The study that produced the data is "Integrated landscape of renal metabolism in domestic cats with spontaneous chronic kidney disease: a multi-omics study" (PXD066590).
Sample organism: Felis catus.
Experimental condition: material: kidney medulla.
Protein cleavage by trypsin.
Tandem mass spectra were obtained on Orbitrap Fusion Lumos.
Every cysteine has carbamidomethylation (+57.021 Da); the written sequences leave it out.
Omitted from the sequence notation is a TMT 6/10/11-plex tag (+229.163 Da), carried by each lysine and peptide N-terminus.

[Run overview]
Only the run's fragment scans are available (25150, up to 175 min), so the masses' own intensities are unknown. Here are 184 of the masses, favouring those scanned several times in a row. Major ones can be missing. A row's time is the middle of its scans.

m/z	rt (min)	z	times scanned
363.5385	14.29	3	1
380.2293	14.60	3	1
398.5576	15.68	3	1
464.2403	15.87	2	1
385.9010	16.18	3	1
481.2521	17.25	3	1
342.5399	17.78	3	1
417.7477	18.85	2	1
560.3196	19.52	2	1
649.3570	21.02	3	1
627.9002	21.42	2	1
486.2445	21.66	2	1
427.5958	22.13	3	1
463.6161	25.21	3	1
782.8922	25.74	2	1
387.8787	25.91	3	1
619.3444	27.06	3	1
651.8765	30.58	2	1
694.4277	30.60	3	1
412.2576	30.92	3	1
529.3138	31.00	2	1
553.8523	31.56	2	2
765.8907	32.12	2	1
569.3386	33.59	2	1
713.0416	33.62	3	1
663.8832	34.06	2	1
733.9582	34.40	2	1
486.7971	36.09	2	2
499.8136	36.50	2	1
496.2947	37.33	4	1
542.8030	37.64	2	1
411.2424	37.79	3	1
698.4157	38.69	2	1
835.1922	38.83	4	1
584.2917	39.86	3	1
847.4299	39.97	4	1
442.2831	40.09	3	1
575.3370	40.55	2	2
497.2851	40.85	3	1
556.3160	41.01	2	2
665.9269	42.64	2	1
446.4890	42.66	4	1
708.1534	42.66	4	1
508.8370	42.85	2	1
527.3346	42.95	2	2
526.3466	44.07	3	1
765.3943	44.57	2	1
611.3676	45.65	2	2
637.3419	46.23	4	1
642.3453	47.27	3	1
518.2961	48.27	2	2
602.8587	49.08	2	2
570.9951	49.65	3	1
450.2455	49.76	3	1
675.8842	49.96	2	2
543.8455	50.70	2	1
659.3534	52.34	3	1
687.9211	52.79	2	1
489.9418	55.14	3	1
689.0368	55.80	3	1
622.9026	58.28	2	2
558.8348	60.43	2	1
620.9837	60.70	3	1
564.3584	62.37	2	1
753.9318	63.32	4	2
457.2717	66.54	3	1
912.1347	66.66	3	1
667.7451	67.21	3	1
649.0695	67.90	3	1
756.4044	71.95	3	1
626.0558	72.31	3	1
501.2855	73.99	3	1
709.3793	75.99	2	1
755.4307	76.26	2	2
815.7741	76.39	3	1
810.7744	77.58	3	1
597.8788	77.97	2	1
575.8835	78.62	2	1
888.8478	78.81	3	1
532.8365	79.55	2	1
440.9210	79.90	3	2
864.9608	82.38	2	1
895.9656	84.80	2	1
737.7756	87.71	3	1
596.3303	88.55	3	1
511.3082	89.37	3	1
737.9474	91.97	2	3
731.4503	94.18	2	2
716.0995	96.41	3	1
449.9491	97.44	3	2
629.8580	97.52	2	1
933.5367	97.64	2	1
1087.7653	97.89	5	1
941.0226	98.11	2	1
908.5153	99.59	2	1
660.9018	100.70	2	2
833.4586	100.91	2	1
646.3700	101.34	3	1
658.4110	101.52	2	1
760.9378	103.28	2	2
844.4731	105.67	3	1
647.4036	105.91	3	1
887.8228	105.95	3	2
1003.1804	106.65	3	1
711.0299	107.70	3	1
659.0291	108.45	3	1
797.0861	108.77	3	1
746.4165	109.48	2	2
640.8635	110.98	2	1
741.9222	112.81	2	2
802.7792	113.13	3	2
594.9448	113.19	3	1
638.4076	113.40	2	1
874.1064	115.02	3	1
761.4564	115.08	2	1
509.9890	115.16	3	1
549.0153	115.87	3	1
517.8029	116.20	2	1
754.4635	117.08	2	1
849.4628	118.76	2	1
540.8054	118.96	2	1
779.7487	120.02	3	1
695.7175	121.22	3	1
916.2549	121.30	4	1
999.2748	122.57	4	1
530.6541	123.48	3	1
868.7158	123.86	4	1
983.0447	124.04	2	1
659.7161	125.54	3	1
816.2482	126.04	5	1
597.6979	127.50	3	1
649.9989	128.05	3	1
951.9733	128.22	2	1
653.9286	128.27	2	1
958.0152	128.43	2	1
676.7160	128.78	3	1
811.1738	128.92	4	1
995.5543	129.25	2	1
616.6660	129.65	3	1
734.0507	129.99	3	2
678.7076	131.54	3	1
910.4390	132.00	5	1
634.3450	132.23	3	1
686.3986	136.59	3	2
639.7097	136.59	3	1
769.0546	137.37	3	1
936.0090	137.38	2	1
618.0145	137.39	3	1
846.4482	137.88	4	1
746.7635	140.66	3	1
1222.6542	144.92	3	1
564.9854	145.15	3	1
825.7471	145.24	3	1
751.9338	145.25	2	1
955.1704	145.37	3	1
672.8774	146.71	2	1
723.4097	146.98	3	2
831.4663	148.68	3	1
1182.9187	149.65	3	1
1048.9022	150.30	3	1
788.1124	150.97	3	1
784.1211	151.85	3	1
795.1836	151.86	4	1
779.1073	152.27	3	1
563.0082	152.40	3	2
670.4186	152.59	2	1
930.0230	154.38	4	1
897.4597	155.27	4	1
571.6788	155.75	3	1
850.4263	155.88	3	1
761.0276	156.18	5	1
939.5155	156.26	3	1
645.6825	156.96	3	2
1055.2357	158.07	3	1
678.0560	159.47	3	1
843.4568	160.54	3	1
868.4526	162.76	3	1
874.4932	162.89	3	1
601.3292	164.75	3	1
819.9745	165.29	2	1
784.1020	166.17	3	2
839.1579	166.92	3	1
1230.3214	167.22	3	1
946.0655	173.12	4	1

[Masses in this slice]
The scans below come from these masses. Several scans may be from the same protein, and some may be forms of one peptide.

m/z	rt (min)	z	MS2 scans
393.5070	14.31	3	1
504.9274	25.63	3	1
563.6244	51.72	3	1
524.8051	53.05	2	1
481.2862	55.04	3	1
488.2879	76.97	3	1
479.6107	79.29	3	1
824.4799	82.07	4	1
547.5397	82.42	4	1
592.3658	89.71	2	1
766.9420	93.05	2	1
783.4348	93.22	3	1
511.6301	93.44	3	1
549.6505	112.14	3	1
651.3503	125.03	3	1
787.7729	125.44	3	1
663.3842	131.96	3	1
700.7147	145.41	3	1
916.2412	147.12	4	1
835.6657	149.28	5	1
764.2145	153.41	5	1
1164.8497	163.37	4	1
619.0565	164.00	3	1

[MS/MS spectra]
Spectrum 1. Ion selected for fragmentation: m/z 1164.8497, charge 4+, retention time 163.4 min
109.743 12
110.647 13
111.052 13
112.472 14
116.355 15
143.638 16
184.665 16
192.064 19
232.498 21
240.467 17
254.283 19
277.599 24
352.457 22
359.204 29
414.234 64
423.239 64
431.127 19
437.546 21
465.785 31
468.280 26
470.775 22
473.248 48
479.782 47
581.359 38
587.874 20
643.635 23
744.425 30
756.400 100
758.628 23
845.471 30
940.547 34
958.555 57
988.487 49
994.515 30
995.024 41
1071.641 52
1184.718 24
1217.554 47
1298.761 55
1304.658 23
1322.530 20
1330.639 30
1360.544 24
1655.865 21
Peaks accounted for: {"756.400": "y7", "414.234": "b5-18^2", "423.239": "b5^2", "958.555": "b6", "1298.761": "b9", "1071.641": "b7", "988.487": "y9", "473.248": "y4", "1217.554": "y11", "479.782": "b6^2", "995.024": "b15^2 M+1", "581.359": "b3", "940.547": "b6-18", "1330.639": "y12", "744.425": "b4", "845.471": "b5", "994.515": "b15^2", "359.204": "y3", "468.280": "b2", "1184.718": "b8", "470.775": "b6-18^2"}
Potential peptides:
  THLYTLILNPDNSFEILVDQSVVNSGNLLNDMTPSVNPSR (90%)
Protein: Calnexin (CANX, A0ABI7ZKC6)

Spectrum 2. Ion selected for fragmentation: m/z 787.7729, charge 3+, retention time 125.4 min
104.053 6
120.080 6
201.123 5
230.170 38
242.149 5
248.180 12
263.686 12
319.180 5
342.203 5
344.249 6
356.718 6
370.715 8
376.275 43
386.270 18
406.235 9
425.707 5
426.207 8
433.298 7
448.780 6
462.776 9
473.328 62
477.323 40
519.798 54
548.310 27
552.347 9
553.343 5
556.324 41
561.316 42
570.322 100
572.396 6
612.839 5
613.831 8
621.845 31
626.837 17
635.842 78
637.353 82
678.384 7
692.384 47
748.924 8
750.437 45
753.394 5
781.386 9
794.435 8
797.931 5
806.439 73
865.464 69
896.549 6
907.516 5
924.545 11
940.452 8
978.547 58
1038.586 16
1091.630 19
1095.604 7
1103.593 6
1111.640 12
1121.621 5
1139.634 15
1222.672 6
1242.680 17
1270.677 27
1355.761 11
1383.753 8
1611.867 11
Peaks accounted for: {"570.322": "b8^2", "637.353": "y3", "635.842": "b9^2", "806.439": "b12^2", "865.464": "y5", "978.547": "y6", "519.798": "b7^2", "692.384": "b10^2", "750.437": "y4", "376.275": "y1", "561.316": "b8-18^2", "477.323": "y2", "230.170": "tag ion", "1270.677": "b9", "1091.630": "y7", "386.270": "b1", "1242.680": "a9", "626.837": "b9-18^2", "1038.586": "b7", "1139.634": "b8", "1111.640": "a8", "1355.761": "a10", "1611.867": "b12", "924.545": "b6", "406.235": "b5^2", "462.776": "b6^2", "794.435": "b5-17", "748.924": "b11^2", "1383.753": "b10", "370.715": "b4^2", "896.549": "a6", "104.053": "imm. M", "1222.672": "y8", "319.180": "y3^2", "1121.621": "b8-18", "342.203": "internal-ILD", "907.516": "b6-17", "797.931": "b12-17^2"}
Potential peptides:
  RPQEALNTMILDICTK (99%)
Protein: Complement C3 (C3, A0ABI8ASN1)

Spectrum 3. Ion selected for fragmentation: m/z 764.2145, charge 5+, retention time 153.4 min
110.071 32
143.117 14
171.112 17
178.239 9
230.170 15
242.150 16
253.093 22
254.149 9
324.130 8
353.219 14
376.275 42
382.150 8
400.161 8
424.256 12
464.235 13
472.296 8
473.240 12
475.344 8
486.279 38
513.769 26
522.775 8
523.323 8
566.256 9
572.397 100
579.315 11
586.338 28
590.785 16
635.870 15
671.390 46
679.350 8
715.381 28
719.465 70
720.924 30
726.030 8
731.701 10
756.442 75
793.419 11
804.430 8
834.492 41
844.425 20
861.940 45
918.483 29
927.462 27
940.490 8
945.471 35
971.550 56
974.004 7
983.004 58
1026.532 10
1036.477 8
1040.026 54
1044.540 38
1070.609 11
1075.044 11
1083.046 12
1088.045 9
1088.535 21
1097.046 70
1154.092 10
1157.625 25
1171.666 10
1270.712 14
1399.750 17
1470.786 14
Peaks accounted for: {"572.397": "y3", "756.442": "y12^2", "719.465": "y4", "1097.046": "b17^2", "983.004": "b15^2", "971.550": "y6", "1040.026": "b16^2", "671.390": "y10^2", "861.940": "b13^2", "376.275": "y1", "834.492": "y5", "486.279": "y6^2", "1044.540": "b7", "945.471": "b6", "110.071": "imm. H", "720.924": "y11^2", "918.483": "b14^2", "586.338": "b3", "715.381": "b4", "927.462": "b6-18", "1157.625": "b8", "253.093": "internal-HD", "1088.535": "b17-17^2", "844.425": "b5", "171.112": "internal-AV", "1399.750": "b10", "242.150": "internal-AVA", "230.170": "tag ion", "635.870": "y9^2", "1470.786": "b11", "143.117": "internal-AV-28", "1270.712": "b9", "1070.609": "y7", "1026.532": "b7-18", "1171.666": "y8", "1088.045": "b17-18^2", "324.130": "internal-AHD", "400.161": "internal-HDF", "804.430": "b12^2", "472.296": "b2", "475.344": "y2", "974.004": "b15-18^2"}
Potential peptides:
  LENEETVLLEAHDLENNIAVAVTVHDFPVK (99%)
Protein: Complement C3 (C3, A0ABI8ASN1)

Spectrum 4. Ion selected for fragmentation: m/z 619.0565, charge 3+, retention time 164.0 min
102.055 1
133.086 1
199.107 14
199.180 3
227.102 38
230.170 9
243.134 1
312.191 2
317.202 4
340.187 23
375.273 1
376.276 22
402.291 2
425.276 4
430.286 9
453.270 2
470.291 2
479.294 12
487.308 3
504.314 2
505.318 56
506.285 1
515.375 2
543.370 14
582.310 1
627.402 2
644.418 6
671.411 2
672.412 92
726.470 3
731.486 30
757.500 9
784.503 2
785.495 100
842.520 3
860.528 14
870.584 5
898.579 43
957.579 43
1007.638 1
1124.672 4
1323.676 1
Peaks accounted for: {"785.495": "b5", "672.412": "b4", "505.318": "y2", "957.579": "y6", "898.579": "b6", "227.102": "internal-PE", "731.486": "y4", "340.187": "internal-IPE", "376.276": "y1", "199.107": "internal-PE-28", "543.370": "b3", "860.528": "y5", "479.294": "y6^2", "757.500": "a5", "430.286": "b2", "230.170": "tag ion", "644.418": "a4", "870.584": "a6", "1124.672": "b8", "317.202": "b1", "487.308": "y2-18", "842.520": "y5-18", "453.270": "internal-ELIP", "470.291": "y6-18^2", "515.375": "a3", "402.291": "a2", "102.055": "imm. E", "243.134": "internal-LE", "582.310": "internal-PELIE"}
Potential peptides:
  SLLELIPELIEK (99%)
Protein: PROP1-like PPR domain-containing protein (LRPPRC, A0ABI7XU63)

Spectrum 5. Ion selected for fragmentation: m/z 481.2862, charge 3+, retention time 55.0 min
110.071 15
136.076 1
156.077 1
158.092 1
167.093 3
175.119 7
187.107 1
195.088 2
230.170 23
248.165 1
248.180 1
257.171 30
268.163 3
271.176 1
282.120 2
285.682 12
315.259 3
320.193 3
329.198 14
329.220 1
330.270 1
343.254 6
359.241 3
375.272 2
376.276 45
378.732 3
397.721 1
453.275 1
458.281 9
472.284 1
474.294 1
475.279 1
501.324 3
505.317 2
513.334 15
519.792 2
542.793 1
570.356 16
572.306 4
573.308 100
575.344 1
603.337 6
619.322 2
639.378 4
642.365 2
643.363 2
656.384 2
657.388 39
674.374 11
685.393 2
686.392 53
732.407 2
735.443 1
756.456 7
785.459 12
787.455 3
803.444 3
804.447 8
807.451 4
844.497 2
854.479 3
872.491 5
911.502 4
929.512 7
Peaks accounted for: {"573.308": "b3", "686.392": "b4", "376.276": "y1", "657.388": "y4", "257.171": "y2^2", "230.170": "tag ion", "570.356": "y3", "110.071": "imm. H", "513.334": "y2", "329.198": "y4^2", "785.459": "b5", "285.682": "y3^2", "458.281": "b2", "929.512": "b7", "756.456": "y5", "343.254": "b1", "872.491": "b6", "639.378": "y4-18", "911.502": "b7-18", "315.259": "a1", "854.479": "b6-18", "378.732": "y5^2", "320.193": "y4-18^2", "167.093": "internal-GH-28", "195.088": "internal-GH", "844.497": "a6", "282.120": "internal-SGH", "475.279": "precursor-18^3", "187.107": "internal-VS"}
Potential peptides:
  IDDIVSGHK (99%)
Protein: T-complex protein 1 subunit gamma (CCT3, A0ABI7XF76)

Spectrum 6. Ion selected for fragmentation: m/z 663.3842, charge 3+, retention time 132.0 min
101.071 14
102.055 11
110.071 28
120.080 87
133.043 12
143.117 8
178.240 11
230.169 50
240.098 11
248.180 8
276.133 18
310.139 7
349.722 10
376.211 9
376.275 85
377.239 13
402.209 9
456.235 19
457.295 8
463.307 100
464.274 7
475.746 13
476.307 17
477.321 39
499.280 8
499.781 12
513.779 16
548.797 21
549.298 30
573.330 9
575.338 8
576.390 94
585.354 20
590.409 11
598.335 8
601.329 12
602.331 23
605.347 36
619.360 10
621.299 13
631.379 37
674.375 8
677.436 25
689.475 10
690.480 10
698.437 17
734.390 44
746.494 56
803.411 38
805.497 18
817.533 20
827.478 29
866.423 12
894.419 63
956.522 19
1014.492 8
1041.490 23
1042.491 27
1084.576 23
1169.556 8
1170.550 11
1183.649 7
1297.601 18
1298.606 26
Peaks accounted for: {"376.275": "y1", "230.169": "tag ion", "477.321": "y2", "827.478": "b5", "677.436": "y4", "1084.576": "b7", "585.354": "b3", "956.522": "b6", "805.497": "y5", "698.437": "b4", "101.071": "imm. Q", "102.055": "imm. E", "590.409": "y3", "457.295": "b2", "1183.649": "b8"}
Potential peptides:
  VQQLEEQVQSLTK (99%)
Protein: Elastin microfibril interfacer 1 (EMILIN1, A0ABI7XES5)

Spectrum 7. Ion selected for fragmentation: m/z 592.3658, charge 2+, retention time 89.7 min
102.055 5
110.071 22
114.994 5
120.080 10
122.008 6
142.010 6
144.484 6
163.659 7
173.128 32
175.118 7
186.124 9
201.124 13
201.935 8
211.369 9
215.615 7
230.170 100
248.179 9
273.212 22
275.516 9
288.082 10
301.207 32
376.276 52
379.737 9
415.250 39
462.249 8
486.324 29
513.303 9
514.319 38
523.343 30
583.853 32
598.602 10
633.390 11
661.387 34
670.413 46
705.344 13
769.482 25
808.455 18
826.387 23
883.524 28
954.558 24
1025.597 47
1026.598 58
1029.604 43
Peaks accounted for: no ion series assigned
Potential peptides: unknown

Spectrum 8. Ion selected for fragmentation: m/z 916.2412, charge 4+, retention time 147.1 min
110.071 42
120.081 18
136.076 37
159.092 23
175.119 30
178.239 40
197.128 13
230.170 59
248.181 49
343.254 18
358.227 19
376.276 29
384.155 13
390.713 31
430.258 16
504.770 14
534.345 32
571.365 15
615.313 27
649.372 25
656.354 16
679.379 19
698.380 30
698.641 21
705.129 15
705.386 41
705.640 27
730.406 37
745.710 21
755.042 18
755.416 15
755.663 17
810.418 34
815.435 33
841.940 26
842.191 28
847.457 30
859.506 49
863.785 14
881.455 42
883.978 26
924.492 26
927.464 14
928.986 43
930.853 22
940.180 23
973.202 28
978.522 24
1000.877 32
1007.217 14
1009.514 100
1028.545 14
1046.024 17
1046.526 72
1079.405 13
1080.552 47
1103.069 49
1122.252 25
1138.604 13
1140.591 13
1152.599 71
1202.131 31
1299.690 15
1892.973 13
Peaks accounted for: {"1046.526": "b14^2", "1152.599": "b16^2", "230.170": "tag ion", "1103.069": "b15^2", "859.506": "y6", "136.076": "imm. Y", "534.345": "y3", "1202.131": "b17^2", "376.276": "y1", "615.313": "b3", "924.492": "b12^2", "649.372": "y4", "159.092": "imm. W", "358.227": "b1", "430.258": "y6^2", "927.464": "b6"}
Potential peptides:
  QPCPSQYSAIKEEDLVVWVDPLDGTK (90%)
Protein: 3'(2'),5'-bisphosphate nucleotidase 1 (BPNT1, A0ABI7W311)

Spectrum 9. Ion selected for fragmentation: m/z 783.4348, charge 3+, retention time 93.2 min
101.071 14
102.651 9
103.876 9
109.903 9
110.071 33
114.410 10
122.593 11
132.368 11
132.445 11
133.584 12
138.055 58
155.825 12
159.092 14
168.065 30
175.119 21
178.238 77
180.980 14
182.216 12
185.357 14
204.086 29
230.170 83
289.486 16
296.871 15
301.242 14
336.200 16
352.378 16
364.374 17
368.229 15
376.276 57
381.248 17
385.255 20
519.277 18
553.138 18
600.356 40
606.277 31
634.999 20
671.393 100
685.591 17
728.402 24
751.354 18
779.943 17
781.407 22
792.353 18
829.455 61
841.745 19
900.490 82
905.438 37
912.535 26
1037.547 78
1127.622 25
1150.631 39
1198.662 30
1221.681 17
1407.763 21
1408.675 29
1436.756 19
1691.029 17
Peaks accounted for: {"671.393": "b5", "230.170": "tag ion", "900.490": "y8", "1037.547": "y9", "829.455": "y7", "600.356": "b4", "1150.631": "y10", "110.071": "imm. H", "1198.662": "b10", "912.535": "b7", "1127.622": "b9", "728.402": "y6", "175.119": "y1", "385.255": "y3", "1436.756": "y13", "519.277": "y9^2", "368.229": "y3-17", "101.071": "imm. Q"}
Potential peptides:
  AAVEALQSQALHATSQQPLR (99%)
Protein: Septin-type G domain-containing protein (SEPTIN8, A0ABI7ZP90)

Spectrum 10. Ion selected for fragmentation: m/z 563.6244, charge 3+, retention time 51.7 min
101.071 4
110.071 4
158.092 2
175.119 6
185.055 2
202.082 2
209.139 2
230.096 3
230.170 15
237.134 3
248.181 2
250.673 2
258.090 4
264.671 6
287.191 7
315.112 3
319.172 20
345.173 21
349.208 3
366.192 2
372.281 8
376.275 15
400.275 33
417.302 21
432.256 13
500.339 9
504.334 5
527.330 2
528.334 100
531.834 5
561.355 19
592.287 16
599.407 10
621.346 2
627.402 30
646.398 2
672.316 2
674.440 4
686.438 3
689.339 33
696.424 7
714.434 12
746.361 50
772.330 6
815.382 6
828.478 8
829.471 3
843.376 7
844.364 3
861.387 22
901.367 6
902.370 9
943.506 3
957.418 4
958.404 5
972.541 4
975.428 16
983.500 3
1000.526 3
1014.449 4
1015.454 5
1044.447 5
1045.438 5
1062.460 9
Peaks accounted for: {"528.334": "b3", "746.361": "y7", "400.275": "b2", "689.339": "y6", "627.402": "b4", "861.387": "y8", "345.173": "y6^2", "319.172": "y3", "592.287": "y5", "975.428": "y9", "230.170": "tag ion", "432.256": "y4", "714.434": "b5", "599.407": "a4", "500.339": "a3", "1062.460": "y10", "828.478": "b6", "372.281": "a2", "696.424": "b5-18", "287.191": "b1", "843.376": "y8-18", "175.119": "y1", "1045.438": "y10-17", "958.404": "y9-17", "1044.447": "y10-18", "101.071": "imm. Q", "957.418": "y9-18", "258.090": "internal-PC", "315.112": "internal-GPC", "1000.526": "b8", "686.438": "a5", "844.364": "y8-17", "983.500": "b8-17", "943.506": "b7", "230.096": "internal-PC-28", "158.092": "y1-17", "202.082": "internal-SN", "672.316": "y6-17"}
Potential peptides:
  GLQVSNN(+0.98)GPCLGSR (99%)
Protein: Long-chain-fatty-acid--CoA ligase (ACSL1, A0ABI7X0R7)

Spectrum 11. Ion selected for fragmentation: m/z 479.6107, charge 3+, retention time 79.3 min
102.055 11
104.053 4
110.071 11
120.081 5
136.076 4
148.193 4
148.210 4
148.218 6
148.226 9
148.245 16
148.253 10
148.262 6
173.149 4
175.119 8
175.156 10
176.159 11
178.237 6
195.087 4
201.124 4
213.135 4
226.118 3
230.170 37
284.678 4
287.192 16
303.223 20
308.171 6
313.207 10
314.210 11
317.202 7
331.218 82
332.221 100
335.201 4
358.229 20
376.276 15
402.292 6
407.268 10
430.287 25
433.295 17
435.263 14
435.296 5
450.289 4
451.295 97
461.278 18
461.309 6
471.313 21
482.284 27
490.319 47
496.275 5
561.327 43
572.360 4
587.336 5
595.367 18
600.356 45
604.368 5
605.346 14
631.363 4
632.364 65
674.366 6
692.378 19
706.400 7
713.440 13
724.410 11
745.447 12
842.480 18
Peaks accounted for: {"632.364": "b4", "490.319": "y3", "561.327": "b3", "230.170": "tag ion", "430.287": "b2", "692.378": "y5", "433.295": "y2", "376.276": "y1", "605.346": "y4", "745.447": "b5", "317.202": "b1", "674.366": "y5-18", "402.292": "a2", "604.368": "a4", "587.336": "y4-18", "104.053": "imm. M"}
Potential peptides:
  SIMALSDGGK (99%)
Protein: Calbindin (CALB1, A0ABI7YN78)

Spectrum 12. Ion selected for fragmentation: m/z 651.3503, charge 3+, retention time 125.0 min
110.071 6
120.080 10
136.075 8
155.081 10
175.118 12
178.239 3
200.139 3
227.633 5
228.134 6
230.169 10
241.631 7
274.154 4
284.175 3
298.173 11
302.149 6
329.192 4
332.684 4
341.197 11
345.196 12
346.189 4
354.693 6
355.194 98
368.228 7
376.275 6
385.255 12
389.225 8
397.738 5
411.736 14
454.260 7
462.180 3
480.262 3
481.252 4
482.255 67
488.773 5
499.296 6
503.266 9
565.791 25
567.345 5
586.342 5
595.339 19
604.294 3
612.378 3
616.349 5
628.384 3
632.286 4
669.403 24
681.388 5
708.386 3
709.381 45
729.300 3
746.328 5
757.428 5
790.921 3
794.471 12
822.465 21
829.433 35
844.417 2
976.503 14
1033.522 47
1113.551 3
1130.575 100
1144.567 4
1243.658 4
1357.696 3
Peaks accounted for: {"1130.575": "y10", "355.194": "b4^2", "482.255": "b2", "1033.522": "y9", "709.381": "b4", "829.433": "y7", "565.791": "y10^2", "669.403": "y6", "822.465": "b5", "595.339": "b3", "411.736": "b5^2", "976.503": "y8", "175.118": "y1", "794.471": "a5", "385.255": "y3", "345.196": "b1", "298.173": "b3^2", "120.080": "imm. F", "230.169": "tag ion", "155.081": "internal-PG", "368.228": "y3-17", "241.631": "b2^2", "454.260": "a2", "228.134": "internal-IN", "499.296": "y4", "110.071": "imm. H", "302.149": "internal-PGF", "488.773": "b7^2", "681.388": "a4", "567.345": "a3", "346.189": "b4-18^2", "1243.658": "y11", "632.286": "internal-PGFCGL", "480.262": "b7-17^2", "612.378": "y5", "1113.551": "y10-17", "200.139": "internal-IN-28", "462.180": "internal-PGFC", "1357.696": "y12"}
Potential peptides:
  DHINLPGFCGLNPLR (99%)
Protein: Purine nucleoside phosphorylase (PNP, A0ABI7XWD4)

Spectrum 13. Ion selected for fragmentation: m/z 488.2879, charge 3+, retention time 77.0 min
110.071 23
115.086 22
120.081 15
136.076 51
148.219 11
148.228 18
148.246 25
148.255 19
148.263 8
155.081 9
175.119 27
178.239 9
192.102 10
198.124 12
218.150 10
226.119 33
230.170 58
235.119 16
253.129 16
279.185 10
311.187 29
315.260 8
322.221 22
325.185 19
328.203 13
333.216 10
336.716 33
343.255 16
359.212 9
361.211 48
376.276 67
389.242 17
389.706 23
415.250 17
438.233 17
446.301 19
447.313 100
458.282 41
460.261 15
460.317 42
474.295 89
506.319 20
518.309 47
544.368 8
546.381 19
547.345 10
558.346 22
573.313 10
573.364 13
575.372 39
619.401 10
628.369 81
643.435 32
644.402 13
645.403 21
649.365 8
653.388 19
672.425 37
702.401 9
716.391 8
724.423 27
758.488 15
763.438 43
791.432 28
Peaks accounted for: {"447.313": "y2", "474.295": "b2", "628.369": "b4", "376.276": "y1", "230.170": "tag ion", "136.076": "imm. Y", "361.211": "b1", "763.438": "a5", "575.372": "y3", "672.425": "y4", "336.716": "y4^2", "791.432": "b5", "558.346": "y3-17", "446.301": "a2", "328.203": "y4-17^2", "333.216": "a1"}
Potential peptides:
  MIPGYPQAK (99%)
Protein: Anoctamin (ANO10, A0ABI7WDH8)

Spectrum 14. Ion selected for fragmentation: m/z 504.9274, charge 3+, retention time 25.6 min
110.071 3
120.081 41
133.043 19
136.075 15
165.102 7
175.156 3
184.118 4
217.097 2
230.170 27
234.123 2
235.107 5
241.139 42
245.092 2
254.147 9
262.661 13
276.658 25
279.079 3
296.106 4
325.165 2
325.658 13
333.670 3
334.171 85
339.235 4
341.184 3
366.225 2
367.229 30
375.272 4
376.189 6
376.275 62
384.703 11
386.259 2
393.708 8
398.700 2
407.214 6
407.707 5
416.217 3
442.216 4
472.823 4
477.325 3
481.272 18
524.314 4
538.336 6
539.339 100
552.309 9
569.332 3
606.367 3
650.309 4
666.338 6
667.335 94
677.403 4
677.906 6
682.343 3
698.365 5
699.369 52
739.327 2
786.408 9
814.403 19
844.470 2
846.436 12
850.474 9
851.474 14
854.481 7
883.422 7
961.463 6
Peaks accounted for: {"539.339": "y2", "667.335": "b4", "334.171": "b4^2", "376.275": "y1", "699.369": "y3", "241.139": "b2^2", "120.081": "imm. F", "367.229": "b1", "230.170": "tag ion", "276.658": "b3^2", "133.043": "imm. C(cam)", "814.403": "b5", "481.272": "b2", "136.075": "imm. Y", "325.658": "b4-17^2", "846.436": "y4", "786.408": "a5", "552.309": "b3", "961.463": "y5", "407.707": "b5^2", "184.118": "b1^2", "339.235": "a1", "650.309": "b4-17", "524.314": "a3", "682.343": "y3-17", "110.071": "imm. H", "398.700": "b5-18^2", "325.165": "b4-18^2"}
Potential peptides:
  HNADFCYK (99%)
Protein: Sorbitol dehydrogenase (SORD, A0ABI8A7R5)

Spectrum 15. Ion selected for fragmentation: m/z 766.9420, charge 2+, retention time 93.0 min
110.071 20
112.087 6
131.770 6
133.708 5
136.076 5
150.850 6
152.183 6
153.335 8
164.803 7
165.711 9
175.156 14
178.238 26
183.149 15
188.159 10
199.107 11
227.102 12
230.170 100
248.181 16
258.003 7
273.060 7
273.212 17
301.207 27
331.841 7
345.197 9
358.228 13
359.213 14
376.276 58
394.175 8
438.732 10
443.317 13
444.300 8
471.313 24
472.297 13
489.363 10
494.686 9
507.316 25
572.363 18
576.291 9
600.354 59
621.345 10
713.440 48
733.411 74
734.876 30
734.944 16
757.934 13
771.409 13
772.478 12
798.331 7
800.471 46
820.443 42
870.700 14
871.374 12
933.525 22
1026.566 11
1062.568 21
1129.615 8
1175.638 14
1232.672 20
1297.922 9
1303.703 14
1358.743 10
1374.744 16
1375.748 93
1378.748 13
Peaks accounted for: {"230.170": "tag ion", "733.411": "y4", "600.354": "b4", "376.276": "y1", "713.440": "b5", "800.471": "b6", "820.443": "y5", "301.207": "b1", "507.316": "y2", "471.313": "b3", "933.525": "y6", "1062.568": "y7", "1232.672": "y9", "572.363": "a4", "273.212": "a1", "358.228": "b2", "443.317": "a3", "757.934": "precursor-18^2", "772.478": "a6", "227.102": "internal-PE", "199.107": "internal-PE-28", "1026.566": "b8"}
Potential peptides:
  AGLELSPEMK (99%)
Protein: Calbindin (CALB1, A0ABI7YN78)

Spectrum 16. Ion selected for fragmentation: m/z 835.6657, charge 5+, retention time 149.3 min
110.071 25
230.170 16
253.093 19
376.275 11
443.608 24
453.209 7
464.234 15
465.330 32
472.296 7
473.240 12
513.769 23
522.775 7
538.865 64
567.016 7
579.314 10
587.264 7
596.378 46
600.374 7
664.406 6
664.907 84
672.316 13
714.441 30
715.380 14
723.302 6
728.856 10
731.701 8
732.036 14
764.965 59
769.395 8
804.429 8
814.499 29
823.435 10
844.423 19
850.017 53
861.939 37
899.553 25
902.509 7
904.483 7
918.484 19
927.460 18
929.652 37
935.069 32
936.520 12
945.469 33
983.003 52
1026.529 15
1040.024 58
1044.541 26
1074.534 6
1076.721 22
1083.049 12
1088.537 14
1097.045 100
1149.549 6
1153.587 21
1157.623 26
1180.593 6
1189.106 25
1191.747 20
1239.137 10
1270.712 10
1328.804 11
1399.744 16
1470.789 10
Against scan 3, the neutral mass is about 357.26 Da heavier. Shared peaks include scan 3's b11, b12^2, b13^2, b14^2, b15^2, b16^2, b17^2 and y1. Moved by the same mass, divided by the ion's charge: scan 3's y3 to 929.652 (y4 here), y4 to 1076.721 (y5 here), y5 to 1191.747 (y6 here), y6 to 1328.804 (y7 here), y6^2 to 664.907 (y7^2 here).
Peaks accounted for: {"1097.045": "b17^2", "664.907": "y7^2", "538.865": "y5^2", "764.965": "y9^2", "1040.024": "b16^2", "850.017": "y11^2", "983.003": "b15^2", "596.378": "y6^2", "861.939": "b13^2", "929.652": "y4", "945.469": "b6", "935.069": "y13^2", "465.330": "y4^2", "714.441": "y8^2", "814.499": "y10^2", "1044.541": "b7", "1157.623": "b8", "110.071": "imm. H", "1189.106": "b19^2", "899.553": "y12^2", "443.608": "y7^3", "1076.721": "y5", "1153.587": "b18^2", "1191.747": "y6", "918.484": "b14^2", "253.093": "internal-HD", "844.423": "b5", "927.460": "b6-18", "230.170": "tag ion", "1399.744": "b10", "1026.529": "b7-18", "1088.537": "b17-17^2", "715.380": "b4", "1328.804": "y7", "376.275": "y1", "1470.789": "b11", "1270.712": "b9", "804.429": "b12^2", "567.016": "y11^3", "453.209": "internal-TVHD", "472.296": "b2", "1180.593": "b19-17^2"}
Potential peptides:
  LENEETVLLEAHDLENNIAVAVTVHDFPVKK (99%)
Protein: Complement C3 (C3, A0ABI8ASN1)

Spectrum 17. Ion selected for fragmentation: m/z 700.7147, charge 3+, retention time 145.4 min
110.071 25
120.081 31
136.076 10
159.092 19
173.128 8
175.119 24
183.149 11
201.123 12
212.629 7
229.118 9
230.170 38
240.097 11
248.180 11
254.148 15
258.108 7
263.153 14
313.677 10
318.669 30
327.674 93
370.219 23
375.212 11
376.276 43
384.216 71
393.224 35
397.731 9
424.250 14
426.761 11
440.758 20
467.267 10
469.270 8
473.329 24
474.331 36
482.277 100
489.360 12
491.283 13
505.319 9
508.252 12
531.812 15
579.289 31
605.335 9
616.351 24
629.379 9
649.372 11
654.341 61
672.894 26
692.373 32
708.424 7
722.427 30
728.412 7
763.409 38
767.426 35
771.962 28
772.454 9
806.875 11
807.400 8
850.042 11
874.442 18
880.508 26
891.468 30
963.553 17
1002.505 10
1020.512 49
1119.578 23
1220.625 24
Peaks accounted for: {"482.277": "b7-18^2", "327.674": "b4^2", "384.216": "b5^2", "654.341": "b4", "1020.512": "y9", "763.409": "y7", "230.170": "tag ion", "767.426": "b5", "393.224": "y3", "692.373": "y6", "579.289": "y5", "120.081": "imm. F", "891.468": "y8", "318.669": "b4-18^2", "880.508": "b6", "110.071": "imm. H", "175.119": "y1", "1220.625": "y11", "1119.578": "y10", "440.758": "b6^2", "874.442": "y8-17", "963.553": "b7-18", "254.148": "b3-18^2", "531.812": "b8-18^2", "263.153": "b3^2", "424.250": "b2", "491.283": "b7^2", "508.252": "y4", "201.123": "internal-TV", "240.097": "internal-EQ-18", "375.212": "b5-18^2", "1002.505": "y9-18", "605.335": "b9^2", "229.118": "internal-VE", "173.128": "internal-TV-28", "212.629": "b2^2", "258.108": "internal-EQ"}
Potential peptides:
  GHTELLTVEQALADFAR (99%)
Protein: Dipeptidyl peptidase 7 (DPP7, A0ABI7YSY0)

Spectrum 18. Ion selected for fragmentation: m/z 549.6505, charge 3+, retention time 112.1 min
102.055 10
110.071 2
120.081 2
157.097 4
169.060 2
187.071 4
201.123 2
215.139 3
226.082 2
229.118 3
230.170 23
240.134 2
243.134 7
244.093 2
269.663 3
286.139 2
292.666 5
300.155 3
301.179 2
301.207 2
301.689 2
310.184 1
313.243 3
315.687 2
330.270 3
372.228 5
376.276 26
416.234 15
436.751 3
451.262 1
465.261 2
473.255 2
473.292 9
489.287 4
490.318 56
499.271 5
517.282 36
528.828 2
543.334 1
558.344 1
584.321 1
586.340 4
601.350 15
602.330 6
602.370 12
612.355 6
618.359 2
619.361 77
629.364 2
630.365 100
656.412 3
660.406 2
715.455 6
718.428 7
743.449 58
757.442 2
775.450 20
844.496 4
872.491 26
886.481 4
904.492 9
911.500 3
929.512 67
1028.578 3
Peaks accounted for: {"630.365": "b4", "619.361": "y3", "929.512": "b7", "743.449": "b5", "490.318": "y2", "517.282": "b3", "376.276": "y1", "872.491": "b6", "230.170": "tag ion", "775.450": "y5", "416.234": "b2", "601.350": "y3-18", "602.370": "a4", "102.055": "imm. E", "473.292": "y2-17", "904.492": "y6", "243.134": "internal-LE", "718.428": "y4", "715.455": "a5", "612.355": "b4-18", "602.330": "y3-17", "499.271": "b3-18", "187.071": "internal-EG", "886.481": "y6-18", "157.097": "internal-GV", "489.287": "a3", "844.496": "a6", "300.155": "internal-LEG", "229.118": "internal-VE", "1028.578": "b8", "911.500": "b7-18", "215.139": "internal-TL", "169.060": "internal-EG-18", "226.082": "internal-EN-18", "201.123": "internal-VE-28", "301.179": "y3-18^2", "757.442": "y5-18", "301.207": "b1", "286.139": "internal-EGV", "244.093": "internal-EN", "310.184": "y3^2"}
Potential peptides:
  ADTLLEGVENK (99%)
Protein: Long-chain-fatty-acid--CoA ligase (ACSL1, A0ABI7X0R7)

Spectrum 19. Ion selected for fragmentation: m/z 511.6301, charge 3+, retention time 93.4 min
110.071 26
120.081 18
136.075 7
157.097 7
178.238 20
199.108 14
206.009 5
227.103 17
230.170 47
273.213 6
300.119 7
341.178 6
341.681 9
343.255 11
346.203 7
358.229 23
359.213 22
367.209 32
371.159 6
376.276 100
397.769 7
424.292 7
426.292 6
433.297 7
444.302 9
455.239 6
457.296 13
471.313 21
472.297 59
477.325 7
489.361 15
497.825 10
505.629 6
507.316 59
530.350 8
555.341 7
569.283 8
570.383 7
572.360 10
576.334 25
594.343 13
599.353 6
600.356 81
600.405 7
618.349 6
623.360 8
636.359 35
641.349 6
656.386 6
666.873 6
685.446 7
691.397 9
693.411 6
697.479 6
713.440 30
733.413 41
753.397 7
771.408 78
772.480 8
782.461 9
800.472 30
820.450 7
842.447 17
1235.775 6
The same neutral mass as scan 15, at another charge and at about the same time. Recurring here: scan 15's b3, b4, b5, b6, y1, y2, y4 and y5.
Peaks accounted for: {"376.276": "y1", "600.356": "b4", "507.316": "y2", "230.170": "tag ion", "733.413": "y4", "636.359": "y3", "367.209": "y4^2", "713.440": "b5", "800.472": "b6", "358.229": "b2", "471.313": "b3", "227.103": "internal-PE", "199.108": "internal-PE-28", "572.360": "a4", "782.461": "b6-18", "772.480": "a6", "820.450": "y5", "685.446": "a5", "273.213": "a1", "505.629": "precursor-18^3", "618.349": "y3-18"}
Potential peptides:
  AGLELSPEMK (99%)
Protein: Calbindin (CALB1, A0ABI7YN78)

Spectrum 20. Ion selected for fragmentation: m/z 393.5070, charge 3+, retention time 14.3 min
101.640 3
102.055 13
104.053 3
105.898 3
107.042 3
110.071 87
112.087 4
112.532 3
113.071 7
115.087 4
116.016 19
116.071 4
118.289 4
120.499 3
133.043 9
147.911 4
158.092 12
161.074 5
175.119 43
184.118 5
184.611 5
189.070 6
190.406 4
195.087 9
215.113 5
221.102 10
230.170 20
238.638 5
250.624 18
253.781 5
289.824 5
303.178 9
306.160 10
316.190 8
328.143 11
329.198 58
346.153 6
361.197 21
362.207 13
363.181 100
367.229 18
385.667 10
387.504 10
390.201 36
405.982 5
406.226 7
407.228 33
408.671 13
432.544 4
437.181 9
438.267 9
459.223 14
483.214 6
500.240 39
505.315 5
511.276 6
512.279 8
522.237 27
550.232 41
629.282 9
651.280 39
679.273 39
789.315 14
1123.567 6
Peaks accounted for: {"363.181": "y3", "110.071": "imm. H", "175.119": "y1", "550.232": "b2", "500.240": "y4", "679.273": "b3", "651.280": "a3", "390.201": "b1", "522.237": "a2", "230.170": "tag ion", "250.624": "y4^2", "789.315": "y6", "362.207": "a1", "408.671": "b4^2", "102.055": "imm. E", "158.092": "y1-17", "387.504": "precursor-18^3", "306.160": "y2", "195.087": "internal-HG", "629.282": "y5", "133.043": "imm. C(cam)", "437.181": "b5^2", "483.214": "y4-17", "189.070": "internal-GM", "346.153": "y3-17", "161.074": "internal-GM-28", "112.087": "imm. R-17", "104.053": "imm. M"}
Potential peptides:
  CCEHGMR (99%)
Protein: Complement C3 (C3, A0ABI8ASN1)

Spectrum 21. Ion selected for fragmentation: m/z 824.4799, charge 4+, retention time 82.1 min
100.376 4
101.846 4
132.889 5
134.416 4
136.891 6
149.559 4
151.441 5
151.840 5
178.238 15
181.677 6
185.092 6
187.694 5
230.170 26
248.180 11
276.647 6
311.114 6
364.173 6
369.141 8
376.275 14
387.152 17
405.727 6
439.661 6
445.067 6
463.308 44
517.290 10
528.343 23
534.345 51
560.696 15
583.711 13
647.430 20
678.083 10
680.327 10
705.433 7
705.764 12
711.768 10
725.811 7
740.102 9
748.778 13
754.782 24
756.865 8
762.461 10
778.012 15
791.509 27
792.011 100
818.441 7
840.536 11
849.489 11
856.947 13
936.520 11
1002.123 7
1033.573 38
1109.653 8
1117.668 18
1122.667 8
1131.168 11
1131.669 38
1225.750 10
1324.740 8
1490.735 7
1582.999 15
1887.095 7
Peaks accounted for: {"792.011": "b8^2", "534.345": "y3", "463.308": "y2", "1033.573": "y8", "1131.669": "b15^2", "230.170": "tag ion", "754.782": "b15^3", "528.343": "b8^3", "647.430": "y4", "387.152": "internal-PSSD", "560.696": "b9^3", "376.275": "y1", "856.947": "y15^2", "849.489": "y6", "936.520": "y7", "840.536": "b9^2", "517.290": "y8^2", "1225.750": "b7", "762.461": "y5", "678.083": "b13^3", "711.768": "b14^3", "1324.740": "b19^2", "1122.667": "b15-18^2", "185.092": "internal-PS"}
Potential peptides:
  EKGPELLKPPPASTEPSSDLASK (99%)
Protein: Ribosome receptor lysine/proline rich domain-containing protein (RRBP1, A0ABI7VW46)

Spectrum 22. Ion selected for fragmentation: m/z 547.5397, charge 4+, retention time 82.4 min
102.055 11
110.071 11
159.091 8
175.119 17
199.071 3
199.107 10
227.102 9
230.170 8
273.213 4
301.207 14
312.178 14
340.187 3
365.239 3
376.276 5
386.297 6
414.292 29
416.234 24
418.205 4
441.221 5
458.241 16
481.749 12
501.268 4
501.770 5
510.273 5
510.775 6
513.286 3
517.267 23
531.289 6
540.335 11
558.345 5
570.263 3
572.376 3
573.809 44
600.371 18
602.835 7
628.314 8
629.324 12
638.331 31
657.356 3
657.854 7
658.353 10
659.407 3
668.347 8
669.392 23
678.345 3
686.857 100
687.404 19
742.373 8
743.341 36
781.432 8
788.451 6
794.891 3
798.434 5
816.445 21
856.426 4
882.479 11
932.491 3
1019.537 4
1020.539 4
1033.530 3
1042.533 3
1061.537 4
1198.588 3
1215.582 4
Peaks accounted for: {"743.341": "b5", "416.234": "b2", "175.119": "y1", "301.207": "b1", "882.479": "y7", "110.071": "imm. H", "658.353": "y11-17^2 M+1", "230.170": "tag ion", "781.432": "y6", "668.347": "y5", "628.314": "b4", "657.854": "y11-17^2", "510.775": "y8^2 M+1", "531.289": "y4", "510.273": "y8^2", "501.770": "y8-18^2 M+1", "1020.539": "y8 M+1", "501.268": "y8-18^2", "418.205": "y3", "856.426": "b6", "1019.537": "y8", "273.213": "a1", "657.356": "y11-18^2", "513.286": "b3"}
Potential peptides:
  ADPDDLQALHTLHLQDR (99%)
Protein: Calpain 5 (CAPN5, A0ABI7YAF7)

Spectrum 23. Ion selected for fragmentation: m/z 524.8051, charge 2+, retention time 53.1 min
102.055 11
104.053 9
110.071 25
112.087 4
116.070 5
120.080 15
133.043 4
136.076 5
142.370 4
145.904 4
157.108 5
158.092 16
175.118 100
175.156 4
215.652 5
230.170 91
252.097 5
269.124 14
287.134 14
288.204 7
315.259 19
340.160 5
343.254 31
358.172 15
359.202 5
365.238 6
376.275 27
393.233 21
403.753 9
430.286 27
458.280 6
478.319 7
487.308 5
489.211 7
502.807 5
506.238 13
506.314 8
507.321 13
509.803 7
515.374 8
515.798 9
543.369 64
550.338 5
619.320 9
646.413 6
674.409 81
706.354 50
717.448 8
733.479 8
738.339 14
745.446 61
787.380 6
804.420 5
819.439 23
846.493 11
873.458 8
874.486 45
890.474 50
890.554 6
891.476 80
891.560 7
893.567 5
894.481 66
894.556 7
Peaks accounted for: {"175.118": "y1", "230.170": "tag ion", "674.409": "b4", "543.369": "b3", "745.446": "b5", "706.354": "y6", "874.486": "b6", "343.254": "b1", "430.286": "b2", "315.259": "a1", "158.092": "y1-17", "358.172": "y3-17", "287.134": "y2-17", "506.238": "y4", "102.055": "imm. E", "846.493": "a6", "515.798": "precursor-18^2", "104.053": "imm. M", "619.320": "y5", "717.448": "a5", "515.374": "a3", "489.211": "y4-17", "646.413": "a4", "157.108": "y1-18", "112.087": "imm. R-17"}
Potential peptides:
  ISIMAER (99%)
Protein: PROP1-like PPR domain-containing protein (LRPPRC, A0ABI7XU63)

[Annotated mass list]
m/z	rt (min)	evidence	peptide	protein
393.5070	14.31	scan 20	CCEHGMR	Complement C3 (A0ABI8ASN1)
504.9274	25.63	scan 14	HNADFCYK	SORD
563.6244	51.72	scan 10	GLQVSNN(+0.98)GPCLGSR	ACSL1
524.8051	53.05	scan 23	ISIMAER	LRPPRC
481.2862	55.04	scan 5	IDDIVSGHK	CCT3
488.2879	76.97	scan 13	MIPGYPQAK	ANO10
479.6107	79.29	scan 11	SIMALSDGGK	CALB1
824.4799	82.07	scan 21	EKGPELLKPPPASTEPSSDLASK	RRBP1
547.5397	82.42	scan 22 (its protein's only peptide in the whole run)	ADPDDLQALHTLHLQDR	CAPN5 (rests on one peptide)
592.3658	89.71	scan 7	unassigned	-
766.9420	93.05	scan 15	AGLELSPEMK	CALB1
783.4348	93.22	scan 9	AAVEALQSQALHATSQQPLR	SEPTIN8
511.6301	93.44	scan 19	AGLELSPEMK	CALB1
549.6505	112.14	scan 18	ADTLLEGVENK	ACSL1
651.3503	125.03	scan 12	DHINLPGFCGLNPLR	PNP
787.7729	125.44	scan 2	RPQEALNTMILDICTK	Complement C3 (A0ABI8ASN1)
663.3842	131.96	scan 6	VQQLEEQVQSLTK	EMILIN1
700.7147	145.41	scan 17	GHTELLTVEQALADFAR	DPP7
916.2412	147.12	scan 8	QPCPSQYSAIKEEDLVVWVDPLDGTK	BPNT1
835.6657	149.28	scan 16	LENEETVLLEAHDLENNIAVAVTVHDFPVKK	Complement C3 (A0ABI8ASN1)
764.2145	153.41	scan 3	LENEETVLLEAHDLENNIAVAVTVHDFPVK	Complement C3 (A0ABI8ASN1)
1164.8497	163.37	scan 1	THLYTLILNPDNSFEILVDQSVVNSGNLLNDMTPSVNPSR	CANX
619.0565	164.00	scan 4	SLLELIPELIEK	LRPPRC

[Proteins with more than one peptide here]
- Scans 2, 3, 16 and 20: 4 peptides of Complement C3 (C3, A0ABI8ASN1). These scans cover residues 37-67, 694-700 and 1454-1469 of its 1741 residues.
- Scans 4 and 23: 2 peptides of PROP1-like PPR domain-containing protein (LRPPRC, A0ABI7XU63). These scans cover residues 1247-1253 and 1316-1327 of its 1404 residues.
- Scans 10 and 18: 2 peptides of Long-chain-fatty-acid--CoA ligase (ACSL1, A0ABI7X0R7). These scans cover residues 99-112 and 206-216 of its 724 residues.
- Scans 11, 15 and 19: 2 peptides of Calbindin (CALB1, A0ABI7YN78). These scans cover residues 50-59 and 237-246 of its 261 residues.